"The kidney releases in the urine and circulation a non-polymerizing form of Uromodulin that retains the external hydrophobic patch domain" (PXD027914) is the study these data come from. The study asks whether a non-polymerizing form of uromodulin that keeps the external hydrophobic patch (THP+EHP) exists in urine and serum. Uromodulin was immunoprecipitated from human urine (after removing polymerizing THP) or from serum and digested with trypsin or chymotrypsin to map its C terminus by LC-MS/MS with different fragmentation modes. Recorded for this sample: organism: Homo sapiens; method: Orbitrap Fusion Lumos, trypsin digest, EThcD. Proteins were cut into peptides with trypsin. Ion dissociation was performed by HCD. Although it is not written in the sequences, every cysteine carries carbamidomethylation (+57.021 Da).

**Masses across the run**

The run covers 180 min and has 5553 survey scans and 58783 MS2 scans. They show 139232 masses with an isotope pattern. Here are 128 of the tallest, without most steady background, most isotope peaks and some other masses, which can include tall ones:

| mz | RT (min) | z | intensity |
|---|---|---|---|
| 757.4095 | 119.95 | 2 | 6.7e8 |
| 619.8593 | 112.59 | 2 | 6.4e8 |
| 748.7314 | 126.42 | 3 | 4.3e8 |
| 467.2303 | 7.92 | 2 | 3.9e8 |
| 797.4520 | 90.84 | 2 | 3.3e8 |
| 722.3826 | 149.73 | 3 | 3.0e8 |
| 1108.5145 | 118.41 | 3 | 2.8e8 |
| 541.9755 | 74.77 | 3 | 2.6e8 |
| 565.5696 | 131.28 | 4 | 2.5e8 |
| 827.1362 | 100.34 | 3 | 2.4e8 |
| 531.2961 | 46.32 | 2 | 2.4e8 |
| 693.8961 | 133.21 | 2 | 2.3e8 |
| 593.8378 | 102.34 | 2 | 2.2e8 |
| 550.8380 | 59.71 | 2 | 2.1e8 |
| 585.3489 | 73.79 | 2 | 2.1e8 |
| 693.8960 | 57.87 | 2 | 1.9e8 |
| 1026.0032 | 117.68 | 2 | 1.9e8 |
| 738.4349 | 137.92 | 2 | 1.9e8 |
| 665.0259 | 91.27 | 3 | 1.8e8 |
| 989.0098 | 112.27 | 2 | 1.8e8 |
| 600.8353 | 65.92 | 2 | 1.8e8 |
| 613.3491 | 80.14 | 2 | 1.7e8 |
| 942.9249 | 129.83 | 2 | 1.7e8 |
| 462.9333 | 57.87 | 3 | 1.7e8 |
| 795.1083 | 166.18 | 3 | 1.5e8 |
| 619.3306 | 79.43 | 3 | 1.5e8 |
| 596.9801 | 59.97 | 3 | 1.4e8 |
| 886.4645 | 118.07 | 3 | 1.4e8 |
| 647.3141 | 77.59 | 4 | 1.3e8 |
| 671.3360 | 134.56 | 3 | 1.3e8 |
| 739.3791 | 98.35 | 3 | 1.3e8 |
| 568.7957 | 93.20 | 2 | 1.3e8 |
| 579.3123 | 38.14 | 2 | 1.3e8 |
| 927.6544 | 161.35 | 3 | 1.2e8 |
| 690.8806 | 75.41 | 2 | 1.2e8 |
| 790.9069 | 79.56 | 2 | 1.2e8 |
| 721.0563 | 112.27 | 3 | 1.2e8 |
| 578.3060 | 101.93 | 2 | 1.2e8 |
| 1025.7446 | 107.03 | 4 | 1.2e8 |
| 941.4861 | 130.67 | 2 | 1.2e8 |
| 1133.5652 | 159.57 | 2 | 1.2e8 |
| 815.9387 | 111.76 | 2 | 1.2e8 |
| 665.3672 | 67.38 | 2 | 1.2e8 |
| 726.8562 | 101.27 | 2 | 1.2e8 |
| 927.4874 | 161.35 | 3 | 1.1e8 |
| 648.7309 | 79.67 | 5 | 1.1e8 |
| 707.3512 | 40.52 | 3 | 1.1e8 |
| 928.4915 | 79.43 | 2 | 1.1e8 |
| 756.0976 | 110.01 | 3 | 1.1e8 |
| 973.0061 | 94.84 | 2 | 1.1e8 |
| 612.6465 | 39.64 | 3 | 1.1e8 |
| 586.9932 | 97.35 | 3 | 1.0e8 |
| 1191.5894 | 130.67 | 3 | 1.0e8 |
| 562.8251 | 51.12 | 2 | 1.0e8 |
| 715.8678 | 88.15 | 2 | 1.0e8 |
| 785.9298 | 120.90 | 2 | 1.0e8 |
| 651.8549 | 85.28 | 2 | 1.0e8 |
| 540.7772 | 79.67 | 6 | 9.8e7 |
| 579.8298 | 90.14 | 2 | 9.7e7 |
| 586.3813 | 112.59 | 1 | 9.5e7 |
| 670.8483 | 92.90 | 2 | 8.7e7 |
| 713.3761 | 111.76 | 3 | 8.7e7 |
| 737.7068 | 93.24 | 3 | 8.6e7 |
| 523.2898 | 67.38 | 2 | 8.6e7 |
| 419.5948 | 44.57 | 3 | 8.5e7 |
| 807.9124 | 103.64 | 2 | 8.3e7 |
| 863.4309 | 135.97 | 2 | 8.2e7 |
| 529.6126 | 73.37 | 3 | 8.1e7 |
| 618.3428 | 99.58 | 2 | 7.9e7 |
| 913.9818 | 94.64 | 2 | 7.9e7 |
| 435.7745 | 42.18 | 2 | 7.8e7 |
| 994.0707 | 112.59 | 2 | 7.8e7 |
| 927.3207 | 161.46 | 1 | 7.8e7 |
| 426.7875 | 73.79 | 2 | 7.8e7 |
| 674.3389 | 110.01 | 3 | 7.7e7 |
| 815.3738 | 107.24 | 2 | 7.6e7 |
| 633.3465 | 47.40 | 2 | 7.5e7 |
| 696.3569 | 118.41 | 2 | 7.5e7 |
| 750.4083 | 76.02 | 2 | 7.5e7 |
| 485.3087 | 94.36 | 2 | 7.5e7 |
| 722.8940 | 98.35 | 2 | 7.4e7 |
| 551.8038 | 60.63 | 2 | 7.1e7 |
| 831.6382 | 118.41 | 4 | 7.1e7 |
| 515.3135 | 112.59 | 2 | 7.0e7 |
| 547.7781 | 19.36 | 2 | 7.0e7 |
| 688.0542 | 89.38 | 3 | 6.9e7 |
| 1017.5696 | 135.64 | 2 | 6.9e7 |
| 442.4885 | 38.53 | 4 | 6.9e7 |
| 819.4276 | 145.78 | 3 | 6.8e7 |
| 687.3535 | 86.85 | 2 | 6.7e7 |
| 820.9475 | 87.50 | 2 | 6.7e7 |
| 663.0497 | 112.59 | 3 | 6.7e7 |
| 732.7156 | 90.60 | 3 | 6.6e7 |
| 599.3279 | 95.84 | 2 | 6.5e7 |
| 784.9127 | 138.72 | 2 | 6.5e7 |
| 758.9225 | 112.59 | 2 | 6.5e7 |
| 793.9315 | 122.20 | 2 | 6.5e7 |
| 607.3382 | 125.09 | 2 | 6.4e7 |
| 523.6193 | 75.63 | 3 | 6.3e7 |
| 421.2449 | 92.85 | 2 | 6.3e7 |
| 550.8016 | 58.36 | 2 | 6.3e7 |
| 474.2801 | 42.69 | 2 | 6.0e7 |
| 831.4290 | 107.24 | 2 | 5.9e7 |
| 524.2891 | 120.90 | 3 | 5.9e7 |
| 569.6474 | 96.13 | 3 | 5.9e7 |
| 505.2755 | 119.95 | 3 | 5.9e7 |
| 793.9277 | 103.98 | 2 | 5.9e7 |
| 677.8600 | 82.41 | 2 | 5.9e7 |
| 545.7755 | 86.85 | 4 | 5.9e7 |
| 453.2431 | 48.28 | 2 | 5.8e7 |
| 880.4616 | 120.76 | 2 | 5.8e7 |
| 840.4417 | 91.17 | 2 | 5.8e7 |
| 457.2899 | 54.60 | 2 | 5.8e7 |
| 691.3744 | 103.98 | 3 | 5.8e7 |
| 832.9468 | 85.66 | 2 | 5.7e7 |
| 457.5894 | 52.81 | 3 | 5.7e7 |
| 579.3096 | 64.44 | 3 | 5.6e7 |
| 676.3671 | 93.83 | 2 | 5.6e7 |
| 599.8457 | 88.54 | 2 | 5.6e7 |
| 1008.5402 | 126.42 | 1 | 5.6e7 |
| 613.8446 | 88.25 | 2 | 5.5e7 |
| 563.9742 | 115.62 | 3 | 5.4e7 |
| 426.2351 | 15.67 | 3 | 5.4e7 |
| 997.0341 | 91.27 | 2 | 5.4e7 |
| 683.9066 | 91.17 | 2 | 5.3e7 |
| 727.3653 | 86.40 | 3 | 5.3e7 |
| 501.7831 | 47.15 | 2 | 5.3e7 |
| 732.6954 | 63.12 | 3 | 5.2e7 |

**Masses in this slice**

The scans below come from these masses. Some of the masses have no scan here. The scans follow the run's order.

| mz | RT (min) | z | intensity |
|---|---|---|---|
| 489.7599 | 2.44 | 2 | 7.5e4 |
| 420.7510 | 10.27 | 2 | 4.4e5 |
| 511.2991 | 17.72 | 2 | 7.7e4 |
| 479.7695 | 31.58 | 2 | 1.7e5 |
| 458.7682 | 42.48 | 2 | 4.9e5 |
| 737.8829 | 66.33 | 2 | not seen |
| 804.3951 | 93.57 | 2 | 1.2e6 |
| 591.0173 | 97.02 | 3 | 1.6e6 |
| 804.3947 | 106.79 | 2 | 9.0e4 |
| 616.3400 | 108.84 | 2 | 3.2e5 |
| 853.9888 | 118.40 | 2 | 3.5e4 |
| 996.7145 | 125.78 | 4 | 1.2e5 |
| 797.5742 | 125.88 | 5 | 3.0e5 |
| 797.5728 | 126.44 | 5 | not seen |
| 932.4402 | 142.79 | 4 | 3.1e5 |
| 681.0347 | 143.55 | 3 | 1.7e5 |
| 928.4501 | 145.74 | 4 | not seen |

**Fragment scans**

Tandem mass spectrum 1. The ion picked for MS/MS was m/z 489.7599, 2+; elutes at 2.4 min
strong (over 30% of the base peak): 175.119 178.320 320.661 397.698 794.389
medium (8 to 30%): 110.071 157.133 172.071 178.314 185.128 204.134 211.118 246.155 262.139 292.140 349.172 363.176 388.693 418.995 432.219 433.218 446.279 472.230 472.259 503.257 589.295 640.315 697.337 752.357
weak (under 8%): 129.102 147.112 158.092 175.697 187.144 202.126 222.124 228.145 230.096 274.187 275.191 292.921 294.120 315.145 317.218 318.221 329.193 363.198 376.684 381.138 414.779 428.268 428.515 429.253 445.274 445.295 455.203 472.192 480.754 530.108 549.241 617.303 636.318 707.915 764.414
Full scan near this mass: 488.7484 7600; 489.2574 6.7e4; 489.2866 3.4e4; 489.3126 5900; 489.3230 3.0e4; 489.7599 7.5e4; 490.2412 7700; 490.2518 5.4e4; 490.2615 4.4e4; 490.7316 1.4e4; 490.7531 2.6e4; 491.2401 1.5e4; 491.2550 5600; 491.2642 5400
Potential peptides:
1) LAPGHAGEAR (99%)
Assigned peaks: imm(H) = 110.071, a(2) = 157.133, y(1)-NH3 = 158.092, y(1) = 175.119, b(2) = 185.128, y(2) = 246.155, PGH internal = 292.140, y(6) 2+ = 320.661, y(7) 2+ = 349.172, APGH internal = 363.176, y(8)-H2O 2+ = 388.693, y(8) 2+ = 397.698, y(4) = 432.219, y(9) 2+ = 433.218, p-H2O 2+ = 480.754, y(5) = 503.257, PGHAGE internal = 549.241, y(6) = 640.315, y(7) = 697.337, y(8) = 794.389
Further peaks fit a co-eluting peptide: ARYPESTR (2+), giving b(2) = 228.145, y(3) = 363.198, y(5) = 589.295, b(5) = 617.303, y(6) = 752.357

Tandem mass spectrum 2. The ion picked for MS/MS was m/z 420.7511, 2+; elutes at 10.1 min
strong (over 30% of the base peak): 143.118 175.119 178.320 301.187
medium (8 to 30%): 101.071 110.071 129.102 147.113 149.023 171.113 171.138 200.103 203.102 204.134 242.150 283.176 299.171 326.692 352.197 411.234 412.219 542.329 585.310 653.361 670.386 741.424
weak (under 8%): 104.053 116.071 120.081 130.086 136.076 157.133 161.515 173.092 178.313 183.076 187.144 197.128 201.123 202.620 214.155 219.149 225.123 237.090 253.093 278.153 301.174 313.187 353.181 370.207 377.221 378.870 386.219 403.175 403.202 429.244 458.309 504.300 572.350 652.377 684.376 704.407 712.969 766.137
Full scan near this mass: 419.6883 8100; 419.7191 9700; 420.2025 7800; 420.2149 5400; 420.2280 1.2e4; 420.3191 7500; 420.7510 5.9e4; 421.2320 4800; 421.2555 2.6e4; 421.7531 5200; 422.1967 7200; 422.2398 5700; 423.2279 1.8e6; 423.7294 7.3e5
Potential peptides:
1) LGQAPIGGK (75%)
Assigned peaks: imm(Q) = 101.071, y(1)-H2O = 129.102, y(1)-NH3 = 130.086, a(2) = 143.118, y(1) = 147.113, b(2) = 171.113, y(2) = 204.134, b(3) = 299.171, b(4)-H2O = 352.197, b(4)-NH3 = 353.181, b(4) = 370.207, y(6) = 542.329, y(7)-NH3 = 653.361, y(7) = 670.386

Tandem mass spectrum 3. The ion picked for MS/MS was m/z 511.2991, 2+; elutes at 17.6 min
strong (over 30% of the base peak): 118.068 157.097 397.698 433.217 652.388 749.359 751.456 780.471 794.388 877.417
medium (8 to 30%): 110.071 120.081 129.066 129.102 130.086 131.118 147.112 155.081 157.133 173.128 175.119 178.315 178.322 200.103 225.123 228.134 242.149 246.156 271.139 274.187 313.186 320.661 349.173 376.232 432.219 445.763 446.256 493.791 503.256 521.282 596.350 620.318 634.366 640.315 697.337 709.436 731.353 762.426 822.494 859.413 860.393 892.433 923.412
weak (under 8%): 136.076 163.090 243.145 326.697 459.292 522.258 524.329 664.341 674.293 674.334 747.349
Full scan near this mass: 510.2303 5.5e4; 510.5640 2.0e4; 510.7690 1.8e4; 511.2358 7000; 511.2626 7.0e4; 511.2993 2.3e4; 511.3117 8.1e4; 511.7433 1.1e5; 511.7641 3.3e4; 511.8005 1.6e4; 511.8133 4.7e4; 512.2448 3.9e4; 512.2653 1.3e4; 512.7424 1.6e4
Potential peptides:
1) GAAAVGAHLVR (95%)
Assigned peaks: imm(H) = 110.071, b(2) = 129.066, y(1) = 175.119, b(3) = 200.103, a(4) = 243.145, b(4) = 271.139, y(2) = 274.187, y(6) 2+ = 326.697, y(7) 2+ = 376.232, y(4) = 524.329, y(6) = 652.388, y(7) = 751.456, y(8) = 822.494

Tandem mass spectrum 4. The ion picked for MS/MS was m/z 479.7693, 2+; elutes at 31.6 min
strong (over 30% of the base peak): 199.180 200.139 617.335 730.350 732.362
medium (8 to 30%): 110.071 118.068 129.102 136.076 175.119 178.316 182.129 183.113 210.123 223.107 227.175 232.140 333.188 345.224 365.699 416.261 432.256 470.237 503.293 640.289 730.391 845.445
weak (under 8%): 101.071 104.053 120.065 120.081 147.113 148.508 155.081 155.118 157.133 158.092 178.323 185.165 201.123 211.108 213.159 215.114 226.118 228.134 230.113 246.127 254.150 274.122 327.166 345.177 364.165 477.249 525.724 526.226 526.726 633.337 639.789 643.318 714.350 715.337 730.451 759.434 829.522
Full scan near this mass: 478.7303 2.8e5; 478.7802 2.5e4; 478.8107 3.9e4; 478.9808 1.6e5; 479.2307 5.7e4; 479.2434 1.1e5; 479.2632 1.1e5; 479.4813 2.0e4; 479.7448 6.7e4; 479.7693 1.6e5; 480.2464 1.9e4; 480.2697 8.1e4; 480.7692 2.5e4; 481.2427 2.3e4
Potential peptides:
1) LLDGQSGIR (98%)
Assigned peaks: imm(Q) = 101.071, y(1)-NH3 = 158.092, y(1) = 175.119, a(2) = 199.180, b(2) = 227.175, y(3) = 345.224, y(4) = 432.256, y(6) = 617.335, y(7)-H2O = 714.350, y(7)-NH3 = 715.337, y(7) = 732.362, y(8) = 845.445

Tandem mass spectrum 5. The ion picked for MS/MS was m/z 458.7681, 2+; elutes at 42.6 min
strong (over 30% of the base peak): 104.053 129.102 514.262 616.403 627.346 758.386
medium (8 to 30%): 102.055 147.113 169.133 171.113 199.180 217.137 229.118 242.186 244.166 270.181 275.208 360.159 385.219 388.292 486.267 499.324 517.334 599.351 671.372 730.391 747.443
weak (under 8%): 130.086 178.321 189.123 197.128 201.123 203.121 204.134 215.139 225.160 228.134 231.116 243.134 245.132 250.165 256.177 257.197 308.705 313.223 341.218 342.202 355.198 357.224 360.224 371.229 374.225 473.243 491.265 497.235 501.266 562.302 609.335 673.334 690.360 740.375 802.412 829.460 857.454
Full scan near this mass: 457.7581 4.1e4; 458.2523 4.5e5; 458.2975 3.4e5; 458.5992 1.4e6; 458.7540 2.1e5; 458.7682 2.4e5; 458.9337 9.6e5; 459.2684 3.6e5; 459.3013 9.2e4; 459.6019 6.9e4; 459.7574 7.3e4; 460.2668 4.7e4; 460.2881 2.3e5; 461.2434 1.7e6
Potential peptides:
1) LLQAMGVGK (90%)
Assigned peaks: imm(M) = 104.053, y(1)-H2O = 129.102, y(1)-NH3 = 130.086, y(1) = 147.113, a(2) = 199.180, y(2) = 204.134, y(4) = 360.224, y(5) = 491.265, y(6) = 562.302, y(7)-NH3 = 673.334, y(7) = 690.360
Further peaks fit a co-eluting peptide: RVEELMVELKK (3+), giving b(2) = 256.177, y(2) = 275.208, b(3) = 385.219, y(3) = 388.292, b(4) = 514.262, y(4) = 517.334, y(5) = 616.403, b(5) = 627.346, y(6) = 747.443, b(6) = 758.386, b(7) = 857.454

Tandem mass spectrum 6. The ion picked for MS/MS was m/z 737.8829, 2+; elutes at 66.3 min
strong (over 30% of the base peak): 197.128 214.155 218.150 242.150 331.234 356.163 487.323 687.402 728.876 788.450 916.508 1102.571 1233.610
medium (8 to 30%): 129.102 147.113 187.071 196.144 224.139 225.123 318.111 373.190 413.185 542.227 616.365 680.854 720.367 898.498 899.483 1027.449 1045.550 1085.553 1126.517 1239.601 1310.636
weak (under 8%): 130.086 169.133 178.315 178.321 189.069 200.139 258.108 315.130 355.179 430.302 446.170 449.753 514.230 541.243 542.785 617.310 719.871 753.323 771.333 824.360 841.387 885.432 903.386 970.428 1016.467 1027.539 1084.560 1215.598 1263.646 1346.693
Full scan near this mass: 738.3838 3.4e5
Potential peptides:
1) QLMGEQTAEGVLAK (99%)
Assigned peaks: y(1)-H2O = 129.102, y(1)-NH3 = 130.086, y(1) = 147.113, GE internal = 187.071, MG internal = 189.069, y(2)-H2O = 200.139, a(2) = 214.155, y(2) = 218.150, b(2)-H2O = 224.139, b(2)-NH3 = 225.123, b(2) = 242.150, EQ internal = 258.108, GEQ internal = 315.130, MGE internal = 318.111, y(3) = 331.234, b(3)-H2O = 355.179, b(3)-NH3 = 356.163, b(3) = 373.190, b(4)-NH3 = 413.185, y(4) = 430.302, MGEQ internal = 446.170, y(9)-H2O 2+ = 449.753, y(5) = 487.323, b(5)-H2O = 541.243, b(5)-NH3 = 542.227, y(11)-H2O 2+ = 542.785, y(6) = 616.365, y(12) 2+ = 617.310, y(7) = 687.402, p-H2O 2+ = 728.876, b(7)-NH3 = 771.333, y(8) = 788.450, b(8)-H2O = 841.387, y(9)-H2O = 898.498, y(9)-NH3 = 899.483, y(9) = 916.508, b(9)-H2O = 970.428, b(10)-H2O = 1027.449, y(10)-H2O = 1027.539, y(10) = 1045.550, y(11)-H2O = 1084.560, y(11)-NH3 = 1085.553, y(11) = 1102.571, b(11)-H2O = 1126.517, y(12)-H2O = 1215.598, y(12) = 1233.610, b(12)-H2O = 1239.601, b(13)-H2O = 1310.636, y(13) = 1346.693

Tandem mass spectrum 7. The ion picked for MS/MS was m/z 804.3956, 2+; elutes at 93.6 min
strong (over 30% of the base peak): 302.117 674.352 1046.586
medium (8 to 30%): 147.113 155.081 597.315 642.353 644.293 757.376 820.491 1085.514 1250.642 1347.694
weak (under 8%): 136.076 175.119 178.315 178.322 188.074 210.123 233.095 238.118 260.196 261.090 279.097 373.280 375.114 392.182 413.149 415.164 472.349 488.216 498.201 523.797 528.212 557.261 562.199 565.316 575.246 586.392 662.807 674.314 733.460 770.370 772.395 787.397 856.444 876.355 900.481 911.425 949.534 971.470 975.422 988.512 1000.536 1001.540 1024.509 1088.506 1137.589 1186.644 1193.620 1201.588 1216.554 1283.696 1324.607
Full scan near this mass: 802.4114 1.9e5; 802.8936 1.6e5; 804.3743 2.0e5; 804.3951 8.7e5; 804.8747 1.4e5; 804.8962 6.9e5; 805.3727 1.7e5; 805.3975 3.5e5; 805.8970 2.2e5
Potential peptides:
1) MEPGM(+15.99)PESFNVLIK (99%)
Assigned peaks: y(1) = 147.113, PG internal = 155.081, a(2) = 233.095, y(2) = 260.196, b(2) = 261.090, PGM(+15.99) internal = 302.117, y(3) = 373.280, b(4) = 415.164, y(4) = 472.349, b(5)-CH4SO = 498.201, y(9) 2+ = 523.797, PGM(+15.99)PE internal = 528.212, b(5) = 562.199, y(10)-CH4SO 2+ = 565.316, PESFN internal = 575.246, y(5) = 586.392, y(10) 2+ = 597.315, y(12)-CH4SO 2+ = 642.353, PESFNV internal = 674.314, y(12) 2+ = 674.352, y(6) = 733.460, p-CH4SO 2+ = 772.395, y(7) = 820.491, y(8) = 949.534, y(9) = 1046.586, y(11)-CH4SO = 1186.644, y(10) = 1193.620, y(11) = 1250.642, y(12)-CH4SO = 1283.696, y(12) = 1347.694

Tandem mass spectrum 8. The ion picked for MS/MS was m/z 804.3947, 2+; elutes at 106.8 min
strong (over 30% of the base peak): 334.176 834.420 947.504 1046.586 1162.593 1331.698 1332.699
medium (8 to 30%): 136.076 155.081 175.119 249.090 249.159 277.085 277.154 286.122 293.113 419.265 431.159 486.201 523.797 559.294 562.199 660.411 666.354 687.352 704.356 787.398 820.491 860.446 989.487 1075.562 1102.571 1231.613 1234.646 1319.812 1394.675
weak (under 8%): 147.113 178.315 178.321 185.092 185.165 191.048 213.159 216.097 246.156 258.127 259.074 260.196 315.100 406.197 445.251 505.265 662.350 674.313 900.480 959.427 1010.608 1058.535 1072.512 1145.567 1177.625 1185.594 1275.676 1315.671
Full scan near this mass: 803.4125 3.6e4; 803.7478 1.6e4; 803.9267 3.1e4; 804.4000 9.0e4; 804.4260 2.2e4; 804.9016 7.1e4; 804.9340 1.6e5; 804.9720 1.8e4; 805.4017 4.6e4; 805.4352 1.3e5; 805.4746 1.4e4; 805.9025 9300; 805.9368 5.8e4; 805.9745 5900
The same precursor as scan 7, but 13 min later. A modification may sit on another residue here, which would move the fragments between the two sites. The peaks in common include that scan's b(5), y(1), y(2), y(7), y(9) and y(9) 2+.
Potential peptides:
1) M(+15.99)EPGMPESFNVLIK (99%)
Assigned peaks: y(1) = 147.113, a(2) = 249.090, b(2)-H2O = 259.074, y(2) = 260.196, b(2) = 277.085, PGM internal = 286.122, b(4) = 431.159, y(9) 2+ = 523.797, b(5) = 562.199, y(12) 2+ = 666.354, PESFNV internal = 674.313, y(7) = 820.491, y(9) = 1046.586, y(10) = 1177.625, y(11) = 1234.646, y(12) = 1331.698

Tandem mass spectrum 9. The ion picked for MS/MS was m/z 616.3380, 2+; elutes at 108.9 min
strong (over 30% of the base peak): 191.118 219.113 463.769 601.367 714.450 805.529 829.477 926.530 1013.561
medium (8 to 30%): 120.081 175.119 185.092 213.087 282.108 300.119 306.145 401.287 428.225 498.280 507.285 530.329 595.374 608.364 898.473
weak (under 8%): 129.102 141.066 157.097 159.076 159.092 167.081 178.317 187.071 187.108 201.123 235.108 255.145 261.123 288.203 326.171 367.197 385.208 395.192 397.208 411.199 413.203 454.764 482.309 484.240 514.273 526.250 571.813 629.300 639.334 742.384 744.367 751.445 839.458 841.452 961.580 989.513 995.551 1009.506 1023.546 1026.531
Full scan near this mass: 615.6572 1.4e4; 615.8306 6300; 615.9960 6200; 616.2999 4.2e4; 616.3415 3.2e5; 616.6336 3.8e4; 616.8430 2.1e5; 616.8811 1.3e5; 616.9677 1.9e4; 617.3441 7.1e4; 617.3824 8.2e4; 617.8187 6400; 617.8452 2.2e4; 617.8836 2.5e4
Potential peptides:
1) AFSPDLAEIIR (99%)
Assigned peaks: imm(F) = 120.081, SP-CO internal = 157.097, SP-H2O internal = 167.081, y(1) = 175.119, SP internal = 185.092, a(2) = 191.118, PD internal = 213.087, b(2) = 219.113, FS internal = 235.108, SPD-H2O internal = 282.108, y(2) = 288.203, SPD internal = 300.119, b(3) = 306.145, PDL internal = 326.171, PDLA internal = 397.208, y(3) = 401.287, SPDL internal = 413.203, y(8)-H2O 2+ = 454.764, y(8) 2+ = 463.769, y(9)-H2O 2+ = 498.280, y(9) 2+ = 507.285, PDLAE internal = 526.250, y(4) = 530.329, y(10)-H2O 2+ = 571.813, y(5) = 601.367, PDLAEI internal = 639.334, y(6) = 714.450, y(7) = 829.477, y(8) = 926.530, y(9)-H2O = 995.551, y(9) = 1013.561
Further peaks fit a co-eluting peptide: ADETAFWQGVLDTTHR (3+), giving b(2) = 187.071, y(4) = 514.273, y(5) = 629.300, y(6) = 742.384, y(7) = 841.452, y(8) = 898.473, y(9) = 1026.531

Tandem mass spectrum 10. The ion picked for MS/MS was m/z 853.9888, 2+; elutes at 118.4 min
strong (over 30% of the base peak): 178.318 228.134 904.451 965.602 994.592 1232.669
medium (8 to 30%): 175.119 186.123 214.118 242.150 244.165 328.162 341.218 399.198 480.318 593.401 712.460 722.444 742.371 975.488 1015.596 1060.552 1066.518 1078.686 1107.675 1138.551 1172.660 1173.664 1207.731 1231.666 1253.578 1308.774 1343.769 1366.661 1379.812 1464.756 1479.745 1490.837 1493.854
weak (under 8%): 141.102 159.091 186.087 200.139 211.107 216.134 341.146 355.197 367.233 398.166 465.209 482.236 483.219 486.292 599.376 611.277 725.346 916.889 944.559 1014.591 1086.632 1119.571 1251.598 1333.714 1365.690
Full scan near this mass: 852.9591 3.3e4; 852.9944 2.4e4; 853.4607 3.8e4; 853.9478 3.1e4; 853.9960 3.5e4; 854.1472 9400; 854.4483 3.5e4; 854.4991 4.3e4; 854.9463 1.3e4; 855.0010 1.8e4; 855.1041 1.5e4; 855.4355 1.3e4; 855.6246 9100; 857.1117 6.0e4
Potential peptides:
1) SKFGLSAAQLLSVVER with an M+2 precursor (40%)
Assigned peaks: y(1) = 175.119, b(2) = 216.134, y(9) = 1014.591, y(9) M+1 = 1015.596, y(11) = 1172.660, y(11) M+1 = 1173.664

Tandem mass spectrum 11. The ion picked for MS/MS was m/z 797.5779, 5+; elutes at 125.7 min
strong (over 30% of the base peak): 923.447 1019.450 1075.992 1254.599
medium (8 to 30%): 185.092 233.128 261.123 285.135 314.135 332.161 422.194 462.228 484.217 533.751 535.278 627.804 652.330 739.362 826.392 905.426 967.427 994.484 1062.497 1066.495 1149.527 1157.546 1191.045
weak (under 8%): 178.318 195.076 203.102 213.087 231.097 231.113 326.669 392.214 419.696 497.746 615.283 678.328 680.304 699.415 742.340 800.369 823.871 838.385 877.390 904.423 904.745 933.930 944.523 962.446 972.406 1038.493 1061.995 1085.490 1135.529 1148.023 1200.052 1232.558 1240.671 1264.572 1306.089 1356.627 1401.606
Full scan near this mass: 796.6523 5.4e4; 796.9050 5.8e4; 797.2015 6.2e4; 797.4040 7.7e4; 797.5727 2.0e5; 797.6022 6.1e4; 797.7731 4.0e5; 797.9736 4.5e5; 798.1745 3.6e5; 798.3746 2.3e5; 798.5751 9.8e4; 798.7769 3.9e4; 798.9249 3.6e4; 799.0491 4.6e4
Potential peptides:
1) FHHISTDEVYGDLHGVDDLFTETTPYAPSSPYSASK (90%)
Assigned peaks: PS internal = 185.092, TT internal = 203.102, TE-H2O internal = 213.087, TE internal = 231.097, PY-CO internal = 233.128, PY internal = 261.123, b(2) = 285.135, y(6) 2+ = 326.669, PYA internal = 332.161, y(4) = 392.214, b(7) 2+ = 419.696, b(3) = 422.194, y(9) 2+ = 462.228, b(8) 2+ = 484.217, y(10) 2+ = 497.746, b(9) 2+ = 533.751, b(4) = 535.278, b(10) 2+ = 615.283, y(12) 2+ = 627.804, y(6) = 652.330, y(13) 2+ = 678.328, y(7) = 739.362, b(21) 3+ = 800.369, y(8) = 826.392, b(7) = 838.385, b(16) 2+ = 904.423, y(9) = 923.447, b(8) = 967.427, y(10) = 994.484, b(18) 2+ = 1019.450, b(9) = 1066.495, b(19) 2+ = 1075.992, b(20) 2+ = 1149.527, y(11) = 1157.546, b(21)-H2O 2+ = 1191.045, b(21) 2+ = 1200.052, y(12) = 1254.599, b(22) 2+ = 1264.572, b(23)-H2O 2+ = 1306.089, b(12) = 1401.606

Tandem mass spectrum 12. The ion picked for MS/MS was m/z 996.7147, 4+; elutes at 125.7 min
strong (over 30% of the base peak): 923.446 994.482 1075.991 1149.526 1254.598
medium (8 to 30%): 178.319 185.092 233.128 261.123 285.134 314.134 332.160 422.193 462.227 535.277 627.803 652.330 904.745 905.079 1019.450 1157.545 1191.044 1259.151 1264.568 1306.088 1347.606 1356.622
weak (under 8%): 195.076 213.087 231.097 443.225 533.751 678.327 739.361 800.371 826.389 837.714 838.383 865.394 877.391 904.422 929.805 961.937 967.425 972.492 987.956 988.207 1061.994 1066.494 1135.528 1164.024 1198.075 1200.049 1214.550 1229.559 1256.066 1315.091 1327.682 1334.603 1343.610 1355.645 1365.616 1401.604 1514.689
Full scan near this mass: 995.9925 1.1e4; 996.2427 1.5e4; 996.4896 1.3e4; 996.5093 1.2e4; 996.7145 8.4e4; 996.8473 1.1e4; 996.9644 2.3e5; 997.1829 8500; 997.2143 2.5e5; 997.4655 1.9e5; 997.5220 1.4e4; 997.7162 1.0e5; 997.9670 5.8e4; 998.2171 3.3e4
Same neutral mass as scan 11, at another charge and at about the same time. Shared peaks include that scan's y(8), y(9), y(9) 2+, y(10), y(11), y(12), y(12) 2+ and y(13) 2+.
Potential peptides:
1) FHHISTDEVYGDLHGVDDLFTETTPYAPSSPYSASK (99%)
Assigned peaks: PS internal = 185.092, TE-H2O internal = 213.087, TE internal = 231.097, PY-CO internal = 233.128, PY internal = 261.123, b(2) = 285.134, PYA internal = 332.160, b(3) = 422.193, y(9) 2+ = 462.227, b(9) 2+ = 533.751, b(4) = 535.277, y(12) 2+ = 627.803, y(6) = 652.330, y(13) 2+ = 678.327, y(7) = 739.361, b(21) 3+ = 800.371, y(8) = 826.389, b(7) = 838.383, b(16) 2+ = 904.422, y(9) = 923.446, b(17) 2+ = 961.937, b(8) = 967.425, y(10) = 994.482, b(18) 2+ = 1019.450, b(9) = 1066.494, b(19) 2+ = 1075.991, b(20) 2+ = 1149.526, y(11) = 1157.545, b(21)-H2O 2+ = 1191.044, b(21) 2+ = 1200.049, b(10) = 1229.559, y(12) = 1254.598, b(22) 2+ = 1264.568, b(23)-H2O 2+ = 1306.088, b(23) 2+ = 1315.091, y(13) = 1355.645, b(24)-H2O 2+ = 1356.622, b(24) 2+ = 1365.616, b(12) = 1401.604, b(13) = 1514.689

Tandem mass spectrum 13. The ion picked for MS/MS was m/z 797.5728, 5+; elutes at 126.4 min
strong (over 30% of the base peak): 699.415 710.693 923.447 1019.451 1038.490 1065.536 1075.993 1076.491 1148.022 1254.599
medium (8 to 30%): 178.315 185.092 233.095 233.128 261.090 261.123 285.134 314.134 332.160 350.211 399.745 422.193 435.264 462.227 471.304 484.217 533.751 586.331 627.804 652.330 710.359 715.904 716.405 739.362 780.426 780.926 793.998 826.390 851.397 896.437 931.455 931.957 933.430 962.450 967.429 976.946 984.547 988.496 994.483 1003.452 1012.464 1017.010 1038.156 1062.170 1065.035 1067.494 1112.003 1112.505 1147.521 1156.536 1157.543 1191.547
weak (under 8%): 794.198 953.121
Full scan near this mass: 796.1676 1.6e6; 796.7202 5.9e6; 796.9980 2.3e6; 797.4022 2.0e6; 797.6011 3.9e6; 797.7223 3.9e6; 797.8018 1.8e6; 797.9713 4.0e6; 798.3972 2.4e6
The same neutral mass as scan 12, in a different charge state. The peaks in common include scan 12's y(7), y(8), y(9), y(9) 2+, y(10), y(11), y(12) and y(12) 2+.
Potential peptides:
1) FHHISTDEVYGDLHGVDDLFTETTPYAPSSPYSASK (90%)
Assigned peaks: b(2) = 285.134, PYA internal = 332.160, b(3) = 422.193, y(9) 2+ = 462.227, b(8) 2+ = 484.217, b(9) 2+ = 533.751, y(12) 2+ = 627.804, y(6) = 652.330, y(7) = 739.362, y(8) = 826.390, y(9) = 923.447, b(8) = 967.429, y(10) = 994.483, b(18) 2+ = 1019.451, b(19) 2+ = 1075.993, b(19) 2+ M+1 = 1076.491, y(11) = 1157.543, y(12) = 1254.599

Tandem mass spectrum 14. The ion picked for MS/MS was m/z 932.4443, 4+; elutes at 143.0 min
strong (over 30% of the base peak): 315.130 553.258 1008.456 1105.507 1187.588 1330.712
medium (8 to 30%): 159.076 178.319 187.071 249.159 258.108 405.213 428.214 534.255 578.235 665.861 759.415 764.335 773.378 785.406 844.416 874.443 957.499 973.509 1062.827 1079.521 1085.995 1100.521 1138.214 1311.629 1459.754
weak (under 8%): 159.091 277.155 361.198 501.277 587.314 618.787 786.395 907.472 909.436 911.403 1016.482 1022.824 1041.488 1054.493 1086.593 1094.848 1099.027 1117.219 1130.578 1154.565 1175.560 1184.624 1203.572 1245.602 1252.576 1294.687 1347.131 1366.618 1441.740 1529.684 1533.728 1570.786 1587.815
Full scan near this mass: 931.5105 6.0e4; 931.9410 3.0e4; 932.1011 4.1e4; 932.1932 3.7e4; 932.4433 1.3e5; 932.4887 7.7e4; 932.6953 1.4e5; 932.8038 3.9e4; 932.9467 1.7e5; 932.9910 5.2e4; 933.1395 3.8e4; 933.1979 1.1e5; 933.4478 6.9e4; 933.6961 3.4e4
Potential peptides:
1) DAQLLDTLEGEKKDPFM(+15.99)LHYNFPPFSVGECGR (90%)
Assigned peaks: a(2) = 159.076, b(2) = 187.071, b(3) = 315.130, b(4) = 428.214, y(10) 2+ = 553.258, y(5) = 578.235, y(7) = 764.335, y(8) = 911.403, y(9) = 1008.456, y(27) 3+ = 1062.827, y(18) 2+ = 1085.995, y(28) 3+ = 1100.521, y(10) = 1105.507, y(29) 3+ = 1138.214, y(11) = 1252.576, b(22) 2+ = 1311.629, y(12) = 1366.618, b(13) = 1441.740, y(13) = 1529.684
Further peaks fit a co-eluting peptide: YIQEPFLVDGELVWR (2+), giving b(2) = 277.155, y(2) = 361.198, b(3) = 405.213, b(4) = 534.255, y(6) = 759.415, y(7) = 874.443, y(8) = 973.509, y(9) = 1086.593, y(11) = 1330.712, y(12) = 1459.754, y(13) = 1587.815

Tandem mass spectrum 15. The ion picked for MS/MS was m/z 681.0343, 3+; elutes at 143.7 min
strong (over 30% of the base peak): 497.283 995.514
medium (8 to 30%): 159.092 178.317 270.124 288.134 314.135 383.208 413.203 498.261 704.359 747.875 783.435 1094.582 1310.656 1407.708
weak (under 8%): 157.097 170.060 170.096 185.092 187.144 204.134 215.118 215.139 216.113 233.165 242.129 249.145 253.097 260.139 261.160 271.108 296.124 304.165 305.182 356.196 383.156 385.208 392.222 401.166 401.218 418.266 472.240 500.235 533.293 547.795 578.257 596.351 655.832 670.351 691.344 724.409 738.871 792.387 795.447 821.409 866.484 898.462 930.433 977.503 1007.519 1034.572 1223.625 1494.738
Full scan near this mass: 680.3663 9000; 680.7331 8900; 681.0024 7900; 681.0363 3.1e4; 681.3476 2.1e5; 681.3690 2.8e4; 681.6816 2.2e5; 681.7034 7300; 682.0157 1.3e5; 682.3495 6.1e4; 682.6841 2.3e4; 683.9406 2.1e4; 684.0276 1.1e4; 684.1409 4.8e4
Potential peptides:
1) GVFFSLQDLPAAAQVPGPAR (90%)
Assigned peaks: b(2) = 157.097, y(5) 2+ = 249.145, b(3) = 304.165, y(4)-NH3 = 383.208, y(5) = 497.283, y(6) = 596.351, y(7) = 724.409, y(8) = 795.447, y(9) = 866.484, b(9) = 1007.519, y(11) = 1034.572
Further peaks fit a co-eluting peptide: WTLFSPSEVPDLHDLTGK (3+), giving y(2) = 204.134, b(2) = 288.134, y(3) = 305.182, b(3) = 401.218, y(4) = 418.266, y(5) = 533.293, y(6) = 670.351, y(7) = 783.435, y(8) = 898.462, y(9) = 995.514, y(10) = 1094.582, y(11) = 1223.625, y(12) = 1310.656, y(13) = 1407.708, y(14) = 1494.738

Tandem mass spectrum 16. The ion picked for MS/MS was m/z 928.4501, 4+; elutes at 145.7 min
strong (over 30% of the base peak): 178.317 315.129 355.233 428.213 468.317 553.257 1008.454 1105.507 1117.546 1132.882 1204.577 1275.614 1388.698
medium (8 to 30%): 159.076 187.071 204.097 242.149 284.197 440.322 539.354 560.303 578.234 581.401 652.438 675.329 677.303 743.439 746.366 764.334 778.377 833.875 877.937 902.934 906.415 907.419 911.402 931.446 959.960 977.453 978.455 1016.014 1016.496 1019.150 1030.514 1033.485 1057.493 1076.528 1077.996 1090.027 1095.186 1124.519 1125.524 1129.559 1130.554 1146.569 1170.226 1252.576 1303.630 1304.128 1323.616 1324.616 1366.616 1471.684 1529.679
Relative to scan 14, this peptide measures about 15.98 Da lighter. Shared peaks include that scan's y(7), y(8), y(9), y(10), y(10) 2+, y(11), y(12) and y(13). Moved by the same mass, divided by the ion's charge: that scan's b(22) 2+ to 1303.630, y(18) 2+ to 1077.996, y(27) 3+ to 1057.493, y(28) 3+ to 1095.186, y(29) 3+ to 1132.882.
Potential peptides:
1) DAQLLDTLEGEKKDPFMLHYNFPPFSVGECGR (99%)
Assigned peaks: a(2) = 159.076, b(2) = 187.071, QL internal = 242.149, b(3) = 315.129, b(4) = 428.213, y(10) 2+ = 553.257, y(5) = 578.234, y(6) = 677.303, y(7) = 764.334, y(14) 2+ = 833.875, y(8) = 911.402, y(9) = 1008.454, y(26) 3+ = 1019.150, y(27) 3+ = 1057.493, y(18) 2+ = 1077.996, y(28) 3+ = 1095.186, y(10) = 1105.507, y(29) 3+ = 1132.882, y(11) = 1252.576, b(22) 2+ = 1303.630, b(22) 2+ M+1 = 1304.128, y(12) = 1366.616, y(13) = 1529.679
Further peaks fit a co-eluting peptide: GLIALLASSVNAADGNIEK (2+), giving b(3) = 284.197, b(4) = 355.233, b(5) = 468.317, y(5) = 560.303, b(6) = 581.401, b(7) = 652.438, y(6) = 675.329, y(7) = 746.366, y(9) = 931.446, y(10) = 1030.514, y(11) = 1117.546, y(12) = 1204.577, y(13) = 1275.614, y(14) = 1388.698

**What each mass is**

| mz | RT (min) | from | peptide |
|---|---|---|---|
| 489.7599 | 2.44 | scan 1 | LAPGHAGEAR |
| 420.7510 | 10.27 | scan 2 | LGQAPIGGK (uncertain) |
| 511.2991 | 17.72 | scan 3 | GAAAVGAHLVR |
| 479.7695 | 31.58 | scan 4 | LLDGQSGIR |
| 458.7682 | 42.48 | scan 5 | LLQAMGVGK |
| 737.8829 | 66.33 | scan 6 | QLMGEQTAEGVLAK |
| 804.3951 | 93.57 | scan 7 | MEPGM(+15.99)PESFNVLIK |
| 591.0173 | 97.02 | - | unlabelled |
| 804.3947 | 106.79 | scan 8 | M(+15.99)EPGMPESFNVLIK |
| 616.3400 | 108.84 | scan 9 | AFSPDLAEIIR |
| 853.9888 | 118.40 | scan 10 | SKFGLSAAQLLSVVER with an M+2 precursor (only a guess) |
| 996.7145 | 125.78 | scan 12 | FHHISTDEVYGDLHGVDDLFTETTPYAPSSPYSASK |
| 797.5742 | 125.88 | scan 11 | FHHISTDEVYGDLHGVDDLFTETTPYAPSSPYSASK |
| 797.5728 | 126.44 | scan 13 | FHHISTDEVYGDLHGVDDLFTETTPYAPSSPYSASK |
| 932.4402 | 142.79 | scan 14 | DAQLLDTLEGEKKDPFM(+15.99)LHYNFPPFSVGECGR |
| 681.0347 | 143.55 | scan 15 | GVFFSLQDLPAAAQVPGPAR |
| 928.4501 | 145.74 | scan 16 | DAQLLDTLEGEKKDPFMLHYNFPPFSVGECGR |